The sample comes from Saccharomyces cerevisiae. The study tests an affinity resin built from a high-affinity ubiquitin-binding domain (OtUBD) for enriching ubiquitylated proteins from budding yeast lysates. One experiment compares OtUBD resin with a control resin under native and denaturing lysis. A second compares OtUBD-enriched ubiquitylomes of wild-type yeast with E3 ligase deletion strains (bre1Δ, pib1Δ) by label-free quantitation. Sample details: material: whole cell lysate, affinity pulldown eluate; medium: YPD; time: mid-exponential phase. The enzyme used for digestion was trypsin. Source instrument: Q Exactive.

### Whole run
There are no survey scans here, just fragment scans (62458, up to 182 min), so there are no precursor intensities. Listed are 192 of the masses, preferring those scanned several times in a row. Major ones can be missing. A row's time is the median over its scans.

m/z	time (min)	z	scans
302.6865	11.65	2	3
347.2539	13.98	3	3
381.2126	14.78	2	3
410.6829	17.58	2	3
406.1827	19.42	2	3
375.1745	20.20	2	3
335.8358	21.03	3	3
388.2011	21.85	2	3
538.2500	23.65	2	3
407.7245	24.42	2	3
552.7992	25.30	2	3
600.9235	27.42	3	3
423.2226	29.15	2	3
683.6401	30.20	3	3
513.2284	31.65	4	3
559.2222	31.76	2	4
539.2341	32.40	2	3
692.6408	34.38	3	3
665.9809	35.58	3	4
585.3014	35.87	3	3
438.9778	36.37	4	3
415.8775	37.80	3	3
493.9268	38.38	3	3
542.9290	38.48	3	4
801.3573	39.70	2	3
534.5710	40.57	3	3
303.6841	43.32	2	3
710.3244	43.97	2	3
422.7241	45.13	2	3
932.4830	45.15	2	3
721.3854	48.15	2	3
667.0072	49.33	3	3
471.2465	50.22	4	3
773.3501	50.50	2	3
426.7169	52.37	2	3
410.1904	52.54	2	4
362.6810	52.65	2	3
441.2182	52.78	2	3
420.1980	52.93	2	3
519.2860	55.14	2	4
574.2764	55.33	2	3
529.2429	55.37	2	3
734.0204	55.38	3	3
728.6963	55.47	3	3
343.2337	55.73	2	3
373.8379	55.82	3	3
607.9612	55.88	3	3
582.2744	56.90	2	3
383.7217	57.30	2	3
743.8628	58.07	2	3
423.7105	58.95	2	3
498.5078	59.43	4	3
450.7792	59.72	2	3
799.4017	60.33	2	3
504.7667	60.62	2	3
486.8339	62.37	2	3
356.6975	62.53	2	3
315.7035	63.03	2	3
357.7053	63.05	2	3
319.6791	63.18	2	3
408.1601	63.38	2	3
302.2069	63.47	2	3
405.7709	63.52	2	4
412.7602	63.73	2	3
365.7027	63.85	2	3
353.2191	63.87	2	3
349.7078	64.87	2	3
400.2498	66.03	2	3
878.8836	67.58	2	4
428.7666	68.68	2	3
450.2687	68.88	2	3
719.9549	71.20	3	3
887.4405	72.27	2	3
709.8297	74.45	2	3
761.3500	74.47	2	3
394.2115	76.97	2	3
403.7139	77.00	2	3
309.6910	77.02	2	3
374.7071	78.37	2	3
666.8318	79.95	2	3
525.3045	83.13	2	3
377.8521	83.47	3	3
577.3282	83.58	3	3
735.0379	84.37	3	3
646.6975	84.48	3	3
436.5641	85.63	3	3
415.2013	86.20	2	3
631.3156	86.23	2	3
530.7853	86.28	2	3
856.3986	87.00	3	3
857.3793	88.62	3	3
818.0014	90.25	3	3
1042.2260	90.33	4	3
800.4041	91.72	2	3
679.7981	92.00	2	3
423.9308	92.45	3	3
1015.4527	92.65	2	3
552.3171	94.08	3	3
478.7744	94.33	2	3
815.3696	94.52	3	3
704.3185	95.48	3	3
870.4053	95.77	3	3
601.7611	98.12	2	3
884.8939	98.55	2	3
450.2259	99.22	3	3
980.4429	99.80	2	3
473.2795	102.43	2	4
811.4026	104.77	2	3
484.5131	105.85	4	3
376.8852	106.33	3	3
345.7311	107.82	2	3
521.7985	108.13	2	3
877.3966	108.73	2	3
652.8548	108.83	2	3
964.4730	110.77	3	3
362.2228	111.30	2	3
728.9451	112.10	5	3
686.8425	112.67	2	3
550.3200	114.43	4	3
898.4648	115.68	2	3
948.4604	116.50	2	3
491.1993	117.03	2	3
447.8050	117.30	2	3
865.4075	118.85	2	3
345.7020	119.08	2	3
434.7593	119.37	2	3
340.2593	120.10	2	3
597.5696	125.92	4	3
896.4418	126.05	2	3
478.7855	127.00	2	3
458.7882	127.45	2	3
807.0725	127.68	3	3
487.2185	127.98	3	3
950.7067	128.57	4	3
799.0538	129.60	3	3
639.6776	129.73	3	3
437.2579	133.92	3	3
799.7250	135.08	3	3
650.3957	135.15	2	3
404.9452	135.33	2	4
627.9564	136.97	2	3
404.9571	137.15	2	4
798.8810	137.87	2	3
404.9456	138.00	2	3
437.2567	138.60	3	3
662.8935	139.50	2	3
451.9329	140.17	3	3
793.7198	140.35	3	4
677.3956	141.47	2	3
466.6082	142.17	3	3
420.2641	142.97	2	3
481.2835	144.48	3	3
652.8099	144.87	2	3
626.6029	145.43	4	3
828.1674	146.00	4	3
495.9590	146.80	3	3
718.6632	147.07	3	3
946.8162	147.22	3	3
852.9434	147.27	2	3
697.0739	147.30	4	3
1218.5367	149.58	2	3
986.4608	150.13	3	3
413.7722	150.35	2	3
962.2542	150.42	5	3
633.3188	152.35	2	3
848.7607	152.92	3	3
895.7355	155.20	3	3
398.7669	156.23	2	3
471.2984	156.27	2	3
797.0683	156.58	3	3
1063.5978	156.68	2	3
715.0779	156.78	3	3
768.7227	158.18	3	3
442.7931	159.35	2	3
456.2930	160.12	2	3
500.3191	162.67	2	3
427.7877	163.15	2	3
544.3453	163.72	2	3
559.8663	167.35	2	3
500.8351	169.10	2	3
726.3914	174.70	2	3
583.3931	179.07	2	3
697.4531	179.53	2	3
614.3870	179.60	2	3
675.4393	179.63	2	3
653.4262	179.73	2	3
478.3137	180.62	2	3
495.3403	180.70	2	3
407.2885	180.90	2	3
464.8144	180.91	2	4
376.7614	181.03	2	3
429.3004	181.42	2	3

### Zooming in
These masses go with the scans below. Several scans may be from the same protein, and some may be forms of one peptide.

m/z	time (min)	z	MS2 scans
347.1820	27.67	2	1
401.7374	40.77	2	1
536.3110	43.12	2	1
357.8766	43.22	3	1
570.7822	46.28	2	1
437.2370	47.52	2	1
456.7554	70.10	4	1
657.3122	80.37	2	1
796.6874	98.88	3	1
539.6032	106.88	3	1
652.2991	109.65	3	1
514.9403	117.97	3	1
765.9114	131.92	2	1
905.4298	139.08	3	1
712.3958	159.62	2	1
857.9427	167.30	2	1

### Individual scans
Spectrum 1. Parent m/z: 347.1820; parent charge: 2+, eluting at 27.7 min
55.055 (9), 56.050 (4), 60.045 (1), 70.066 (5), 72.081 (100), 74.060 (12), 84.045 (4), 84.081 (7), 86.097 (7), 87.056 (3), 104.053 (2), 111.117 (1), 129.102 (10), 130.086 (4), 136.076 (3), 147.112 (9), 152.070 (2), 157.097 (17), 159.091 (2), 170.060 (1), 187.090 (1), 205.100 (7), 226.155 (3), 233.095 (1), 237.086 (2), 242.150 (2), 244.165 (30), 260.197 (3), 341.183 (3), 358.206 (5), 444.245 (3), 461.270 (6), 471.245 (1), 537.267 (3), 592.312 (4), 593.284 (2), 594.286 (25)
Fragment assignments: -
Likeliest peptide: no peptide assigned

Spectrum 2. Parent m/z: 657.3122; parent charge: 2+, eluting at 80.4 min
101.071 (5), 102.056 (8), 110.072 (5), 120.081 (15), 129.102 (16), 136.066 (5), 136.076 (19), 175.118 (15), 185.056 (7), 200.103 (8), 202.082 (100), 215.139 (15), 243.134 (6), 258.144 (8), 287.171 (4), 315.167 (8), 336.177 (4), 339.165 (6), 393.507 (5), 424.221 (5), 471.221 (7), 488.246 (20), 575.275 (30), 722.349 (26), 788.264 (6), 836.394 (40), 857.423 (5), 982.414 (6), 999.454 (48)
Fragment assignments: y1+ = 175.118 | y4+ = 488.246 | y5+ = 575.275 | y6+ = 722.349 | y7+ = 836.394 | y8+ = 999.454 | b2+ = 202.082 | b3+ = 315.167 | y4-NH3+ = 471.221 | y8-NH3+ = 982.414 | b2-NH3+ = 185.056 | a3+ = 287.171 | imm. E = 102.056 | imm. F = 120.081 | imm. Y = 136.076
Likeliest peptide: SNIYNFSPSER
Reliability: 99%

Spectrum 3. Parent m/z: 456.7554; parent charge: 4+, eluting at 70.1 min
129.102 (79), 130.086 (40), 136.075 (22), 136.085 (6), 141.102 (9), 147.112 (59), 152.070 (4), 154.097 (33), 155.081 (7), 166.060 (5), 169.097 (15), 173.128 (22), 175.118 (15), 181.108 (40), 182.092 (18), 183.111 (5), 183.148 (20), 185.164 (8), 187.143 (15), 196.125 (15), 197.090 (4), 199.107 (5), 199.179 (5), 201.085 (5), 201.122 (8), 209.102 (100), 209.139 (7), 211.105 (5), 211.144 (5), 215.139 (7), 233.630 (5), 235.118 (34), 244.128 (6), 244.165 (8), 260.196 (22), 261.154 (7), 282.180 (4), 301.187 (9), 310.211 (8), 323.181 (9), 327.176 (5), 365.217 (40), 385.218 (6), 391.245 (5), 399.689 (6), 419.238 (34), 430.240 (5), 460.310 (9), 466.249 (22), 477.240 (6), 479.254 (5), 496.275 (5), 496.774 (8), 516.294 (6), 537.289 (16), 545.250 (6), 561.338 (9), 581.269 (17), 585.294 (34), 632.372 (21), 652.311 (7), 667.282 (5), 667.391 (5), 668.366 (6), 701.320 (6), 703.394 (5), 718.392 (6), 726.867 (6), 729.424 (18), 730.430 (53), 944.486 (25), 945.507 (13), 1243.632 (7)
Fragment assignments: y1+ = 147.112 | y2+ = 260.196 | y3++ = 187.143 | y4+ = 460.310 | y6+ = 718.392 | y8+ = 944.486 | y12++ = 703.394 | b2+ = 209.102 | b4+ = 419.238 | b5+ = 516.294 | b6++ = 327.176 | y1-H2O+ = 129.102 | y1-NH3+ = 130.086 | a2+ = 181.108 | a4+ = 391.245 | int(API) = 282.180
Likeliest peptide: HAPIPHVKPEEESILK
Reliability: 99%

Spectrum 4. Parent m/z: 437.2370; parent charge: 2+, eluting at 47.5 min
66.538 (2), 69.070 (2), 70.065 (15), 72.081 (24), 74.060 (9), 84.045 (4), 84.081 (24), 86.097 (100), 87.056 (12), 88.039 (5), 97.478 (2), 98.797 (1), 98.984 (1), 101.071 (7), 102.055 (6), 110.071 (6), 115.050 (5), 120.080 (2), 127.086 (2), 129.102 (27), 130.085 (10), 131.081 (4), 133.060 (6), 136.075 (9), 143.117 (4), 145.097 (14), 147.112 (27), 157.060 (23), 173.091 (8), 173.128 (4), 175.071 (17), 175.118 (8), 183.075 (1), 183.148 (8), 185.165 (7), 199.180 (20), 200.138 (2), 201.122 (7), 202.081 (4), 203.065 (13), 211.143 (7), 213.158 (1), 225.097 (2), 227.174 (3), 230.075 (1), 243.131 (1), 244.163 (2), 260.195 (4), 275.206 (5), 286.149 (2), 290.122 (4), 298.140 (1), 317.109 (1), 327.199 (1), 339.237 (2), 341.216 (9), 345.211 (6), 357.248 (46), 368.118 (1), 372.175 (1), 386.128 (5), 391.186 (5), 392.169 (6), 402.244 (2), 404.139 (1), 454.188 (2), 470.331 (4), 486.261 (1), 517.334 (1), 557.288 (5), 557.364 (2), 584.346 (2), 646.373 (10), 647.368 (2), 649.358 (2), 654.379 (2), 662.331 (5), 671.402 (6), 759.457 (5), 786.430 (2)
Fragment assignments: y1+ = 147.112 | y2+ = 260.195 | y3+ = 357.248 | y4+ = 470.331 | y5+ = 557.364 | y6+ = 671.402 | y7+ = 786.430 | b2+ = 203.065 | b3+ = 317.109 | b4+ = 404.139 | y1-H2O+ = 129.102 | y1-NH3+ = 130.085 | y3-H2O+ = 339.237 | y6-NH3+ = 654.379 | y6-H2O++ = 327.199 | b4-H2O+ = 386.128 | a2+ = 175.071 | int(SI-CO) = 173.128 | int(IP-CO) = 183.148 | int(SI) = 201.122 | int(NS) = 202.081 | int(IP) = 211.143 | int(DN) = 230.075 | imm. P = 70.065 | imm. K-NH3 = 84.081 | imm. L/I = 86.097 | imm. N = 87.056 | imm. D = 88.039
Likeliest peptide: SDNSIPIK
Reliability: 99%

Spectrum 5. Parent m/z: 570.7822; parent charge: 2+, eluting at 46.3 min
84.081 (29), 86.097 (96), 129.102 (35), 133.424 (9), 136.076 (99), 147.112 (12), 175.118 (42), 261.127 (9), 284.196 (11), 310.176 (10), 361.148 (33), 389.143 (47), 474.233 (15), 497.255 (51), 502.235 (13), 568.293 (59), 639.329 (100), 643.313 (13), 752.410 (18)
Fragment assignments: y1+ = 175.118 | y4+ = 497.255 | y5+ = 568.293 | y6+ = 639.329 | y7+ = 752.410 | b3+ = 389.143 | a3+ = 361.148 | imm. L/I = 86.097 | imm. Y = 136.076
Likeliest peptide: (-17.03)-QNYIAAGQHR
Reliability: 99%

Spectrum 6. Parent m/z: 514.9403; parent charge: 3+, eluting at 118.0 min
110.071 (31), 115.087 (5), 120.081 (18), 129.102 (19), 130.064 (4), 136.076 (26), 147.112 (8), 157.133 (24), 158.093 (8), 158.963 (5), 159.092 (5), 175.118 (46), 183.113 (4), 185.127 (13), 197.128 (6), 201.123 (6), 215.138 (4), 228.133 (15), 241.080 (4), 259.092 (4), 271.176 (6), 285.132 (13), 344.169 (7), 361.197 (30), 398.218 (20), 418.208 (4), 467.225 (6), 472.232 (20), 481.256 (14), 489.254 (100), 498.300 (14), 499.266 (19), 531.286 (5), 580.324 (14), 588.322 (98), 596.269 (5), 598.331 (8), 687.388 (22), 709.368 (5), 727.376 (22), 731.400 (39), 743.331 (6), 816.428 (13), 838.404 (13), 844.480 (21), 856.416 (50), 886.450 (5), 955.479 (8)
Fragment assignments: y1+ = 175.118 | y2+ = 361.197 | y3+ = 489.254 | y4+ = 588.322 | y5+ = 687.388 | y6+ = 816.428 | b3+ = 398.218 | b4+ = 499.266 | b5+ = 598.331 | b6+ = 727.376 | b7+ = 856.416 | b8+ = 955.479 | y1-NH3+ = 158.093 | y2-NH3+ = 344.169 | y3-NH3+ = 472.232 | b4-H2O+ = 481.256 | b5-H2O+ = 580.324 | b6-H2O+ = 709.368 | b7-H2O+ = 838.404 | int(TV-H2O) = 183.113 | int(TV) = 201.123 | int(VQ) = 228.133 | int(EE-H2O) = 241.080 | int(EE) = 259.092 | int(FH) = 285.132 | int(HTVE) = 467.225 | imm. H = 110.071 | imm. F = 120.081 | imm. W = 159.092
Likeliest peptide: IFHTVEEVVQWR
Reliability: 99%

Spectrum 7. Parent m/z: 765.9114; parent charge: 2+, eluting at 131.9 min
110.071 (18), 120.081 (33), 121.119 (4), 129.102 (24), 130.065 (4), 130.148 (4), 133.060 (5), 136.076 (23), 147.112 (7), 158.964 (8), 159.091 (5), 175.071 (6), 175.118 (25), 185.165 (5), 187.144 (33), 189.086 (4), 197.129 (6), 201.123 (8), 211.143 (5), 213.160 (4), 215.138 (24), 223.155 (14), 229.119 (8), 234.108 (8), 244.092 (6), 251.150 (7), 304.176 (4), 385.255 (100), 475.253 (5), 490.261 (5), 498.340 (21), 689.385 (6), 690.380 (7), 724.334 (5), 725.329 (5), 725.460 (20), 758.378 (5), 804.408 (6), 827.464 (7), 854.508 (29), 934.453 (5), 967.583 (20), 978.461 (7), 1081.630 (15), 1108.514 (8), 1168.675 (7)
Fragment assignments: y1+ = 175.118 | y3+ = 385.255 | y4+ = 498.340 | y6+ = 725.460 | y7+ = 854.508 | y8+ = 967.583 | y9+ = 1081.630 | y10+ = 1168.675 | b2+ = 175.071 | b3-H2O+ = 244.092 | a3+ = 234.108 | int(ST) = 189.086 | int(IP) = 211.143
Likeliest peptide: SSSTSNLENLIPLR
Reliability: 99%

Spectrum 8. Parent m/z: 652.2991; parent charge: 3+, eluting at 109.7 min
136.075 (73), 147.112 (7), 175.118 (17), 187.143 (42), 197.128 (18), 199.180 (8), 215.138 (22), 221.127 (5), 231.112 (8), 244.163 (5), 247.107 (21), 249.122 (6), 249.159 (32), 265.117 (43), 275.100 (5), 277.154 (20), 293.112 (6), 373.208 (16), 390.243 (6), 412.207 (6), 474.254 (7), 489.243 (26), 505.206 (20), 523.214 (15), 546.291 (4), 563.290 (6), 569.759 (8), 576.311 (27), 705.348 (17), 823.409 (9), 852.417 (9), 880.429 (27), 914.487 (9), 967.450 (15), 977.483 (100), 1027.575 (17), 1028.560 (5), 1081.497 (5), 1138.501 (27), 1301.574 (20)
Fragment assignments: y1+ = 175.118 | y3+ = 390.243 | y5+ = 576.311 | y6+ = 705.348 | y7+ = 852.417 | y8+ = 967.450 | y9+ = 1081.497 | y10+ = 1138.501 | y10++ = 569.759 | y11+ = 1301.574 | b2+ = 293.112 | b2-H2O+ = 275.100 | b4-H2O+ = 523.214 | a2+ = 265.117 | imm. Y = 136.075
Likeliest peptide: EYFTIYGNDFEGESKR
Reliability: 99%

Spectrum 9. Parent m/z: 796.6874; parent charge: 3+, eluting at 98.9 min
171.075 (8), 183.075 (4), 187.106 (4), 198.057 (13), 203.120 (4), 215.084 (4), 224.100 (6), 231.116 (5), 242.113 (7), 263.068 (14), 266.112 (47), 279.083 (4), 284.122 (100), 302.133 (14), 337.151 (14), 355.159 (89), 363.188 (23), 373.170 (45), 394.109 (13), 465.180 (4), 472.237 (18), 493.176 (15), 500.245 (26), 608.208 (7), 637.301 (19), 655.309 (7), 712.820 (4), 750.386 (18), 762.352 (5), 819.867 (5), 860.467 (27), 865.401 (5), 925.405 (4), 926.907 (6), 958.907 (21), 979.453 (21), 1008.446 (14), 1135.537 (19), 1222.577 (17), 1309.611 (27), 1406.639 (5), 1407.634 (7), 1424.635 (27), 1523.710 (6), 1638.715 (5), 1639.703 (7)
Fragment assignments: y3+ = 363.188 | y4+ = 500.245 | y5+ = 637.301 | y6+ = 750.386 | y7+ = 865.401 | y8+ = 979.453 | y10+ = 1135.537 | y11+ = 1222.577 | y12+ = 1309.611 | y12++ = 655.309 | y13+ = 1424.635 | y13++ = 712.820 | y14+ = 1523.710 | y14++ = 762.352 | y15+ = 1638.715 | y15++ = 819.867 | y17++ = 958.907 | y18++ = 1008.446 | b3+ = 302.133 | b4+ = 373.170 | b5+ = 472.237 | y4-NH3++ = 242.113 | y13-H2O+ = 1406.639 | y17-CH4SO++ = 926.907 | b2-H2O+ = 183.075 | b3-H2O+ = 284.122 | b4-H2O+ = 355.159 | int(VM-CO) = 203.120 | int(VM) = 231.116 | int(M(+15.99)D) = 263.068 | int(MM(+15.99)) = 279.083 | int(MM(+15.99)D) = 394.109 | int(VMM(+15.99)D) = 493.176 | y13-H2O+ isotope = 1407.634
Likeliest peptide: (+42.01)-ASTAVMM(+15.99)DVDSSGVNDLHHSEK
Reliability: 65%
Close rivals: (+42.01)-ASTAVM(+15.99)MDVDSSGVNDLHHSEK (prob. 35%)

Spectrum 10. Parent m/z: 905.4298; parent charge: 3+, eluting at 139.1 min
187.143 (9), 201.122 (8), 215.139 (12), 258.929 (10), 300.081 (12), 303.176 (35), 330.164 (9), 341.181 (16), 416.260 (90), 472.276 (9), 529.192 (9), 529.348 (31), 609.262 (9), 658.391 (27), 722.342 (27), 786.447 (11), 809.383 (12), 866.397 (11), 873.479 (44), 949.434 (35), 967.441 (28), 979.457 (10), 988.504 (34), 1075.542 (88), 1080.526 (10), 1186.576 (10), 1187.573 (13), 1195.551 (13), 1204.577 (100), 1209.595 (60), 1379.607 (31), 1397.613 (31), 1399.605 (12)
Fragment assignments: y2+ = 303.176 | y3+ = 416.260 | y4+ = 529.348 | y5+ = 658.391 | y6+ = 786.447 | y7+ = 873.479 | y8+ = 988.504 | y9+ = 1075.542 | y10+ = 1204.577 | b6+ = 609.262 | b7+ = 722.342 | b8+ = 809.383 | b9+ = 866.397 | b10+ = 967.441 | b11+ = 1080.526 | b12+ = 1195.551 | b14+ = 1397.613 | y10-H2O+ = 1186.576 | y10-NH3+ = 1187.573 | b10-H2O+ = 949.434 | b14-H2O+ = 1379.607 | a2+ = 201.122 | int(TI-CO) = 187.143 | int(TI) = 215.139 | int(TID) = 330.164
Likeliest peptide: DIHGADLSGTIDDSIESDSQEILQR
Reliability: 99%

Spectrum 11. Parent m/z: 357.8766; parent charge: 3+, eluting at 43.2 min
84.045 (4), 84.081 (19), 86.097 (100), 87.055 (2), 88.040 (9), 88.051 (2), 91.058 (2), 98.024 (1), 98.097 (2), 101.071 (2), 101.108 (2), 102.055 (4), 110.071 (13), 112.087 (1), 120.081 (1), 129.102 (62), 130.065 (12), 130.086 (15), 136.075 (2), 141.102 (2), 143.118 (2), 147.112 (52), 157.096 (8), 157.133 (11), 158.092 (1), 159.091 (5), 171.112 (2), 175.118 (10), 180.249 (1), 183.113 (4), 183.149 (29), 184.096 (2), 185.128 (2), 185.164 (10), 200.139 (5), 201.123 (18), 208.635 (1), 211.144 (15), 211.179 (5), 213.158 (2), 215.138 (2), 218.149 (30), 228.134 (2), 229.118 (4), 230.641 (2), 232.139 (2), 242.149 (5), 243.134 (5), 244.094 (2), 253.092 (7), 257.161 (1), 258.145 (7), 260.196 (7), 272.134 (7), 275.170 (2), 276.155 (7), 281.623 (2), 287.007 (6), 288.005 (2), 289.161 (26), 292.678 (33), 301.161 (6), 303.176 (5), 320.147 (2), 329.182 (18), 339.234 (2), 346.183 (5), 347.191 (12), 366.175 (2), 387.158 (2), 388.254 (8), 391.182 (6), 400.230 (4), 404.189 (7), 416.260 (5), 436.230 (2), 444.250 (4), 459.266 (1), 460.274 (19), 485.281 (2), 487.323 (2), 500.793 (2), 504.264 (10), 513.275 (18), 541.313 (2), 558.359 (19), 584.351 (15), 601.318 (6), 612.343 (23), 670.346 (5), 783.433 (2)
Fragment assignments: y1+ = 147.112 | y2+ = 218.149 | y3+ = 347.191 | y4+ = 460.274 | y4++ = 230.641 | y8++ = 444.250 | y9++ = 500.793 | b2+ = 185.128 | b5+ = 513.275 | b6+ = 612.343 | y1-H2O+ = 129.102 | y1-NH3+ = 130.086 | y2-H2O+ = 200.139 | y2-NH3+ = 201.123 | y3-H2O+ = 329.182 | a2+ = 157.133 | a5+ = 485.281 | a6+ = 584.351 | imm. E-H2O = 84.045 | imm. K-NH3 = 84.081 | imm. L/I = 86.097 | imm. D = 88.040 | imm. K = 101.108 | imm. E = 102.055 | imm. R-NH3 = 112.087
Likeliest peptide: AIRDGVIEAK
Reliability: 99%

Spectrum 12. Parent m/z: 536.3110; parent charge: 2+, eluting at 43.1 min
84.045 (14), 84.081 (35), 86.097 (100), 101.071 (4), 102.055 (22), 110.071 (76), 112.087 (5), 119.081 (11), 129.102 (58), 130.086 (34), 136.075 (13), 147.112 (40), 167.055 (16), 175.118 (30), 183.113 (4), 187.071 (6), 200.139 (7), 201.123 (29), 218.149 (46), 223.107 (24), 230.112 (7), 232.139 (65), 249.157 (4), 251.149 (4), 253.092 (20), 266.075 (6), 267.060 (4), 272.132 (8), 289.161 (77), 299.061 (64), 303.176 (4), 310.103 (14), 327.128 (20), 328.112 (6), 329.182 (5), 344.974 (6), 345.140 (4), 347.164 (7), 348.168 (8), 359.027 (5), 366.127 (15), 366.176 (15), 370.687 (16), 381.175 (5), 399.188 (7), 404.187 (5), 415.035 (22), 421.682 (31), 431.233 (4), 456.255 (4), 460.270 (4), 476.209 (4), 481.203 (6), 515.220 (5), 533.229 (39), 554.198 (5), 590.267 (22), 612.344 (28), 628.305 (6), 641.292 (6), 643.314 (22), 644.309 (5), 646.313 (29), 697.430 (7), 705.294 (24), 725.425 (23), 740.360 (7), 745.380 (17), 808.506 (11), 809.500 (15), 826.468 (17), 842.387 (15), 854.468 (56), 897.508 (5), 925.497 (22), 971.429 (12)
The same neutral mass as scan 11, at another charge and at about the same time. Recurring here: that scan's b6+, y1+, y2+ and y4+.
Fragment assignments: y1+ = 147.112 | y2+ = 218.149 | y4+ = 460.270 | b4+ = 456.255 | b6+ = 612.344 | b7+ = 725.425 | b8+ = 854.468 | b9+ = 925.497 | y1-H2O+ = 129.102 | y1-NH3+ = 130.086 | y2-H2O+ = 200.139 | y2-NH3+ = 201.123 | y3-H2O+ = 329.182 | a7+ = 697.430 | a8+ = 826.468 | a9+ = 897.508 | imm. E-H2O = 84.045 | imm. K-NH3 = 84.081 | imm. L/I = 86.097 | imm. E = 102.055 | imm. R-NH3 = 112.087
Likeliest peptide: AIRDGVIEAK
Reliability: 99%

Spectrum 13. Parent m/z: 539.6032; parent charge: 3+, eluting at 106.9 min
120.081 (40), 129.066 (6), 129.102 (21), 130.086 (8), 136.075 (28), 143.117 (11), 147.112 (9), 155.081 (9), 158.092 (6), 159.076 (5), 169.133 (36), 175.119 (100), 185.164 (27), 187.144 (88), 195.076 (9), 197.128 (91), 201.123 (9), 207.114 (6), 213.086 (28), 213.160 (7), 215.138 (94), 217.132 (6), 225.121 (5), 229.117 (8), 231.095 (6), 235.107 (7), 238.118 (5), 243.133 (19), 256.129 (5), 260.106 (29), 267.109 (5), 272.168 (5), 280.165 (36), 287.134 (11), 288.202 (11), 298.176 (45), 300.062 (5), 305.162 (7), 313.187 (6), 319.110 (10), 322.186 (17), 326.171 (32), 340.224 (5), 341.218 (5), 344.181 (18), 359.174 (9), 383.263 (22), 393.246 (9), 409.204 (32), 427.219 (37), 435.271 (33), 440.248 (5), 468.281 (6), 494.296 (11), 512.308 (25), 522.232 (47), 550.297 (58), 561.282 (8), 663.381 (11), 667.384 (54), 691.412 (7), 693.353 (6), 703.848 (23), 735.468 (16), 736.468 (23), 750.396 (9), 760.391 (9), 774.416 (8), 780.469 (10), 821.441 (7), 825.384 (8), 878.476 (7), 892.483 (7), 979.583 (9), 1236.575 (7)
Fragment assignments: y1+ = 175.119 | y2+ = 322.186 | y3+ = 435.271 | y4+ = 550.297 | y5+ = 663.381 | y7+ = 892.483 | b2+ = 243.133 | y1-NH3+ = 158.092 | y2-NH3+ = 305.162 | y6-NH3+ = 774.416 | b2-H2O+ = 225.121 | a2+ = 215.138 | imm. F = 120.081
Likeliest peptide: ELDEHTTQIDLFR
Reliability: 95%

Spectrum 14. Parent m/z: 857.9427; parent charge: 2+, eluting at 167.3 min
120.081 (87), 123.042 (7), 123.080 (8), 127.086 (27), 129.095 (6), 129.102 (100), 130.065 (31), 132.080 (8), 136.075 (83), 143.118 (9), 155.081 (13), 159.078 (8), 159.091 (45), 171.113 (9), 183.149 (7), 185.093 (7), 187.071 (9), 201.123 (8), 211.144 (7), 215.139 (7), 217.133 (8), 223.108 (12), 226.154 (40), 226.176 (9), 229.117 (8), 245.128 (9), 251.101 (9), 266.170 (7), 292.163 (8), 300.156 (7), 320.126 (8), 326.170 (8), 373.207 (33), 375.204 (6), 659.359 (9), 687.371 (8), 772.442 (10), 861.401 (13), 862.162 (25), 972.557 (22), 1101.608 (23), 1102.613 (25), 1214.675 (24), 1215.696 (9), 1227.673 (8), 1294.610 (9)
Fragment assignments: y5+ = 659.359 | y6+ = 772.442 | y8+ = 972.557 | y9+ = 1101.608 | y10+ = 1214.675 | b2+ = 251.101 | b3-H2O+ = 320.126 | a2+ = 223.108 | imm. Y = 136.075 | imm. W = 159.091 | y9+ isotope = 1102.613
Likeliest peptide: YSSYLESLLGQWIR
Reliability: 90%

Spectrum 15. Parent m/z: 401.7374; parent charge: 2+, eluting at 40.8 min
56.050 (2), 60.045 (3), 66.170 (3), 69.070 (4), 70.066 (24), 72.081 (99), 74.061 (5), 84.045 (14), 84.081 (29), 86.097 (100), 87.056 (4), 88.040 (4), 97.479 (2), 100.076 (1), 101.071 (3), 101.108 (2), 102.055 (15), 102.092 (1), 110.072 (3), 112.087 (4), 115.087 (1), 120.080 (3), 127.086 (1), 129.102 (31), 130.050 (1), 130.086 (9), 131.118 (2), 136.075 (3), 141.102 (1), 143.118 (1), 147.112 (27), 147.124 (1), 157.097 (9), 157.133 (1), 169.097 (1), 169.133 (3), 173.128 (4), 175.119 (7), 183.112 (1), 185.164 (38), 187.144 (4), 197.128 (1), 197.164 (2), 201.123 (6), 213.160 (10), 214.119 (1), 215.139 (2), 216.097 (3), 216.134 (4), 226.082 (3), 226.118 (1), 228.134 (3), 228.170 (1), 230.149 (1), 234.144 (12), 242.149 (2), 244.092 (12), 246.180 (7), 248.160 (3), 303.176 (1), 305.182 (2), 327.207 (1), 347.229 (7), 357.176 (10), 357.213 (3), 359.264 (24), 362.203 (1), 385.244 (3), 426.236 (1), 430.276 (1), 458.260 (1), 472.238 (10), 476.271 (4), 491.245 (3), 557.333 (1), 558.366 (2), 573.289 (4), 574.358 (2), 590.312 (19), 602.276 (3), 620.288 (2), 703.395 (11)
Fragment assignments: y1+ = 147.112 | y2+ = 234.144 | y3+ = 347.229 | y4+ = 476.271 | y5+ = 590.312 | y6+ = 703.395 | b2+ = 213.160 | y1-H2O+ = 129.102 | y1-NH3+ = 130.086 | y2-H2O+ = 216.134 | y4-H2O+ = 458.260 | y5-NH3+ = 573.289 | a2+ = 185.164 | int(IS-CO) = 173.128 | int(IS-H2O) = 183.112 | int(IS) = 201.123 | int(NE-CO) = 216.097 | int(NE-H2O) = 226.082 | int(LN) = 228.134 | int(NE) = 244.092 | int(LNE) = 357.176 | imm. S = 60.045 | imm. V = 72.081 | imm. E-H2O = 84.045 | imm. K-NH3 = 84.081 | imm. L/I = 86.097 | imm. N = 87.056 | imm. K = 101.108 | imm. E = 102.055
Likeliest peptide: VLNEISK
Reliability: 99%
Another precursor seems to contribute: KLDDLEENTK/3 at m/z 402.21, with y2+ = 248.160 | b3+ = 357.213 | y3+ = 362.203 | b4+ = 472.238 | y4+ = 491.245 | y5+ = 620.288

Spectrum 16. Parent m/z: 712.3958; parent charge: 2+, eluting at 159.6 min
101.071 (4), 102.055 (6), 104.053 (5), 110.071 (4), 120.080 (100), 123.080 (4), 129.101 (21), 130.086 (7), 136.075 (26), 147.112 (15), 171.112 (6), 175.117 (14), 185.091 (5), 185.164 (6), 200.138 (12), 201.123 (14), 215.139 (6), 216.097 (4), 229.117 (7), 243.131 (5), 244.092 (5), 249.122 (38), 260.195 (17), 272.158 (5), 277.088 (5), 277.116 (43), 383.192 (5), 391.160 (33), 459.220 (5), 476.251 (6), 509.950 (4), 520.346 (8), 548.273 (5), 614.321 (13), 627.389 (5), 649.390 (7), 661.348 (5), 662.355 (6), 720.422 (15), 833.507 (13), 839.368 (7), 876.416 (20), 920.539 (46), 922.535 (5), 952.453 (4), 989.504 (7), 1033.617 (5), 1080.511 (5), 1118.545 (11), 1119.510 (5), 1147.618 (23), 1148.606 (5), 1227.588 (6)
Fragment assignments: y1+ = 147.112 | y2+ = 260.195 | y4+ = 520.346 | y5+ = 649.390 | y6+ = 720.422 | y7+ = 833.507 | y8+ = 920.539 | y9+ = 1033.617 | b2+ = 277.116 | b3+ = 391.160 | y1-H2O+ = 129.101 | y1-NH3+ = 130.086 | a2+ = 249.122 | int(IS) = 201.123 | int(EN-CO) = 216.097 | int(EN) = 244.092 | int(SLA) = 272.158 | imm. E = 102.055 | imm. F = 120.080
Likeliest peptide: FENISLAEFILK
Reliability: 99%

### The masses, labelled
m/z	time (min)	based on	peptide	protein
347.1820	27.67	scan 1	not assigned	-
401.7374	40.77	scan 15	VLNEISK	RPN3
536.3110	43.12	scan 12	AIRDGVIEAK	RPN3
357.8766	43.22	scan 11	AIRDGVIEAK	RPN3
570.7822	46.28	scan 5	(-17.03)-QNYIAAGQHR	IDS2
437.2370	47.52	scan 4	SDNSIPIK	BUL1 (or a close relative)
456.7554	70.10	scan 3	HAPIPHVKPEEESILK	BUL1
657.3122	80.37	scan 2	SNIYNFSPSER	BRR2
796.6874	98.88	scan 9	(+42.01)-ASTAVMM(+15.99)DVDSSGVNDLHHSEK (site uncertain)	RPN3
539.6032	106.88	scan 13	ELDEHTTQIDLFR	BRR2
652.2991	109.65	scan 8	EYFTIYGNDFEGESKR	IDS2
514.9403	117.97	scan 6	IFHTVEEVVQWR	PAN6
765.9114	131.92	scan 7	SSSTSNLENLIPLR	BUL1
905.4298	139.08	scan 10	DIHGADLSGTIDDSIESDSQEILQR	BUL1
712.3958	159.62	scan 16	FENISLAEFILK	BRR2
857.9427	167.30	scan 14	YSSYLESLLGQWIR	ANR2

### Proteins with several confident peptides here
- Scans 2, 13 and 16: 3 peptides of Pre-mRNA-splicing helicase BRR2 (BRR2, P32639). These scans cover residues 340-351, 1021-1033 and 1530-1540 of its 2163 residues.
- Scans 3, 4, 7 and 10: 4 peptides of Ubiquitin ligase-binding protein BUL1 (BUL1, P48524). These scans cover residues 193-206, 264-279, 533-557 and 747-754 of its 976 residues. 1 of the peptides could also come from a close relative.
- Scans 5 and 8: 2 peptides of IME2-dependent-signaling protein (IDS2, P46958). These scans cover residues 369-384 and 441-450 of its 469 residues.
- Scans 9, 11, 12 and 15: 3 peptides of 26S proteasome regulatory subunit RPN3 (RPN3, P40016). These scans cover residues 2-23, 37-43 and 426-435 of its 523 residues.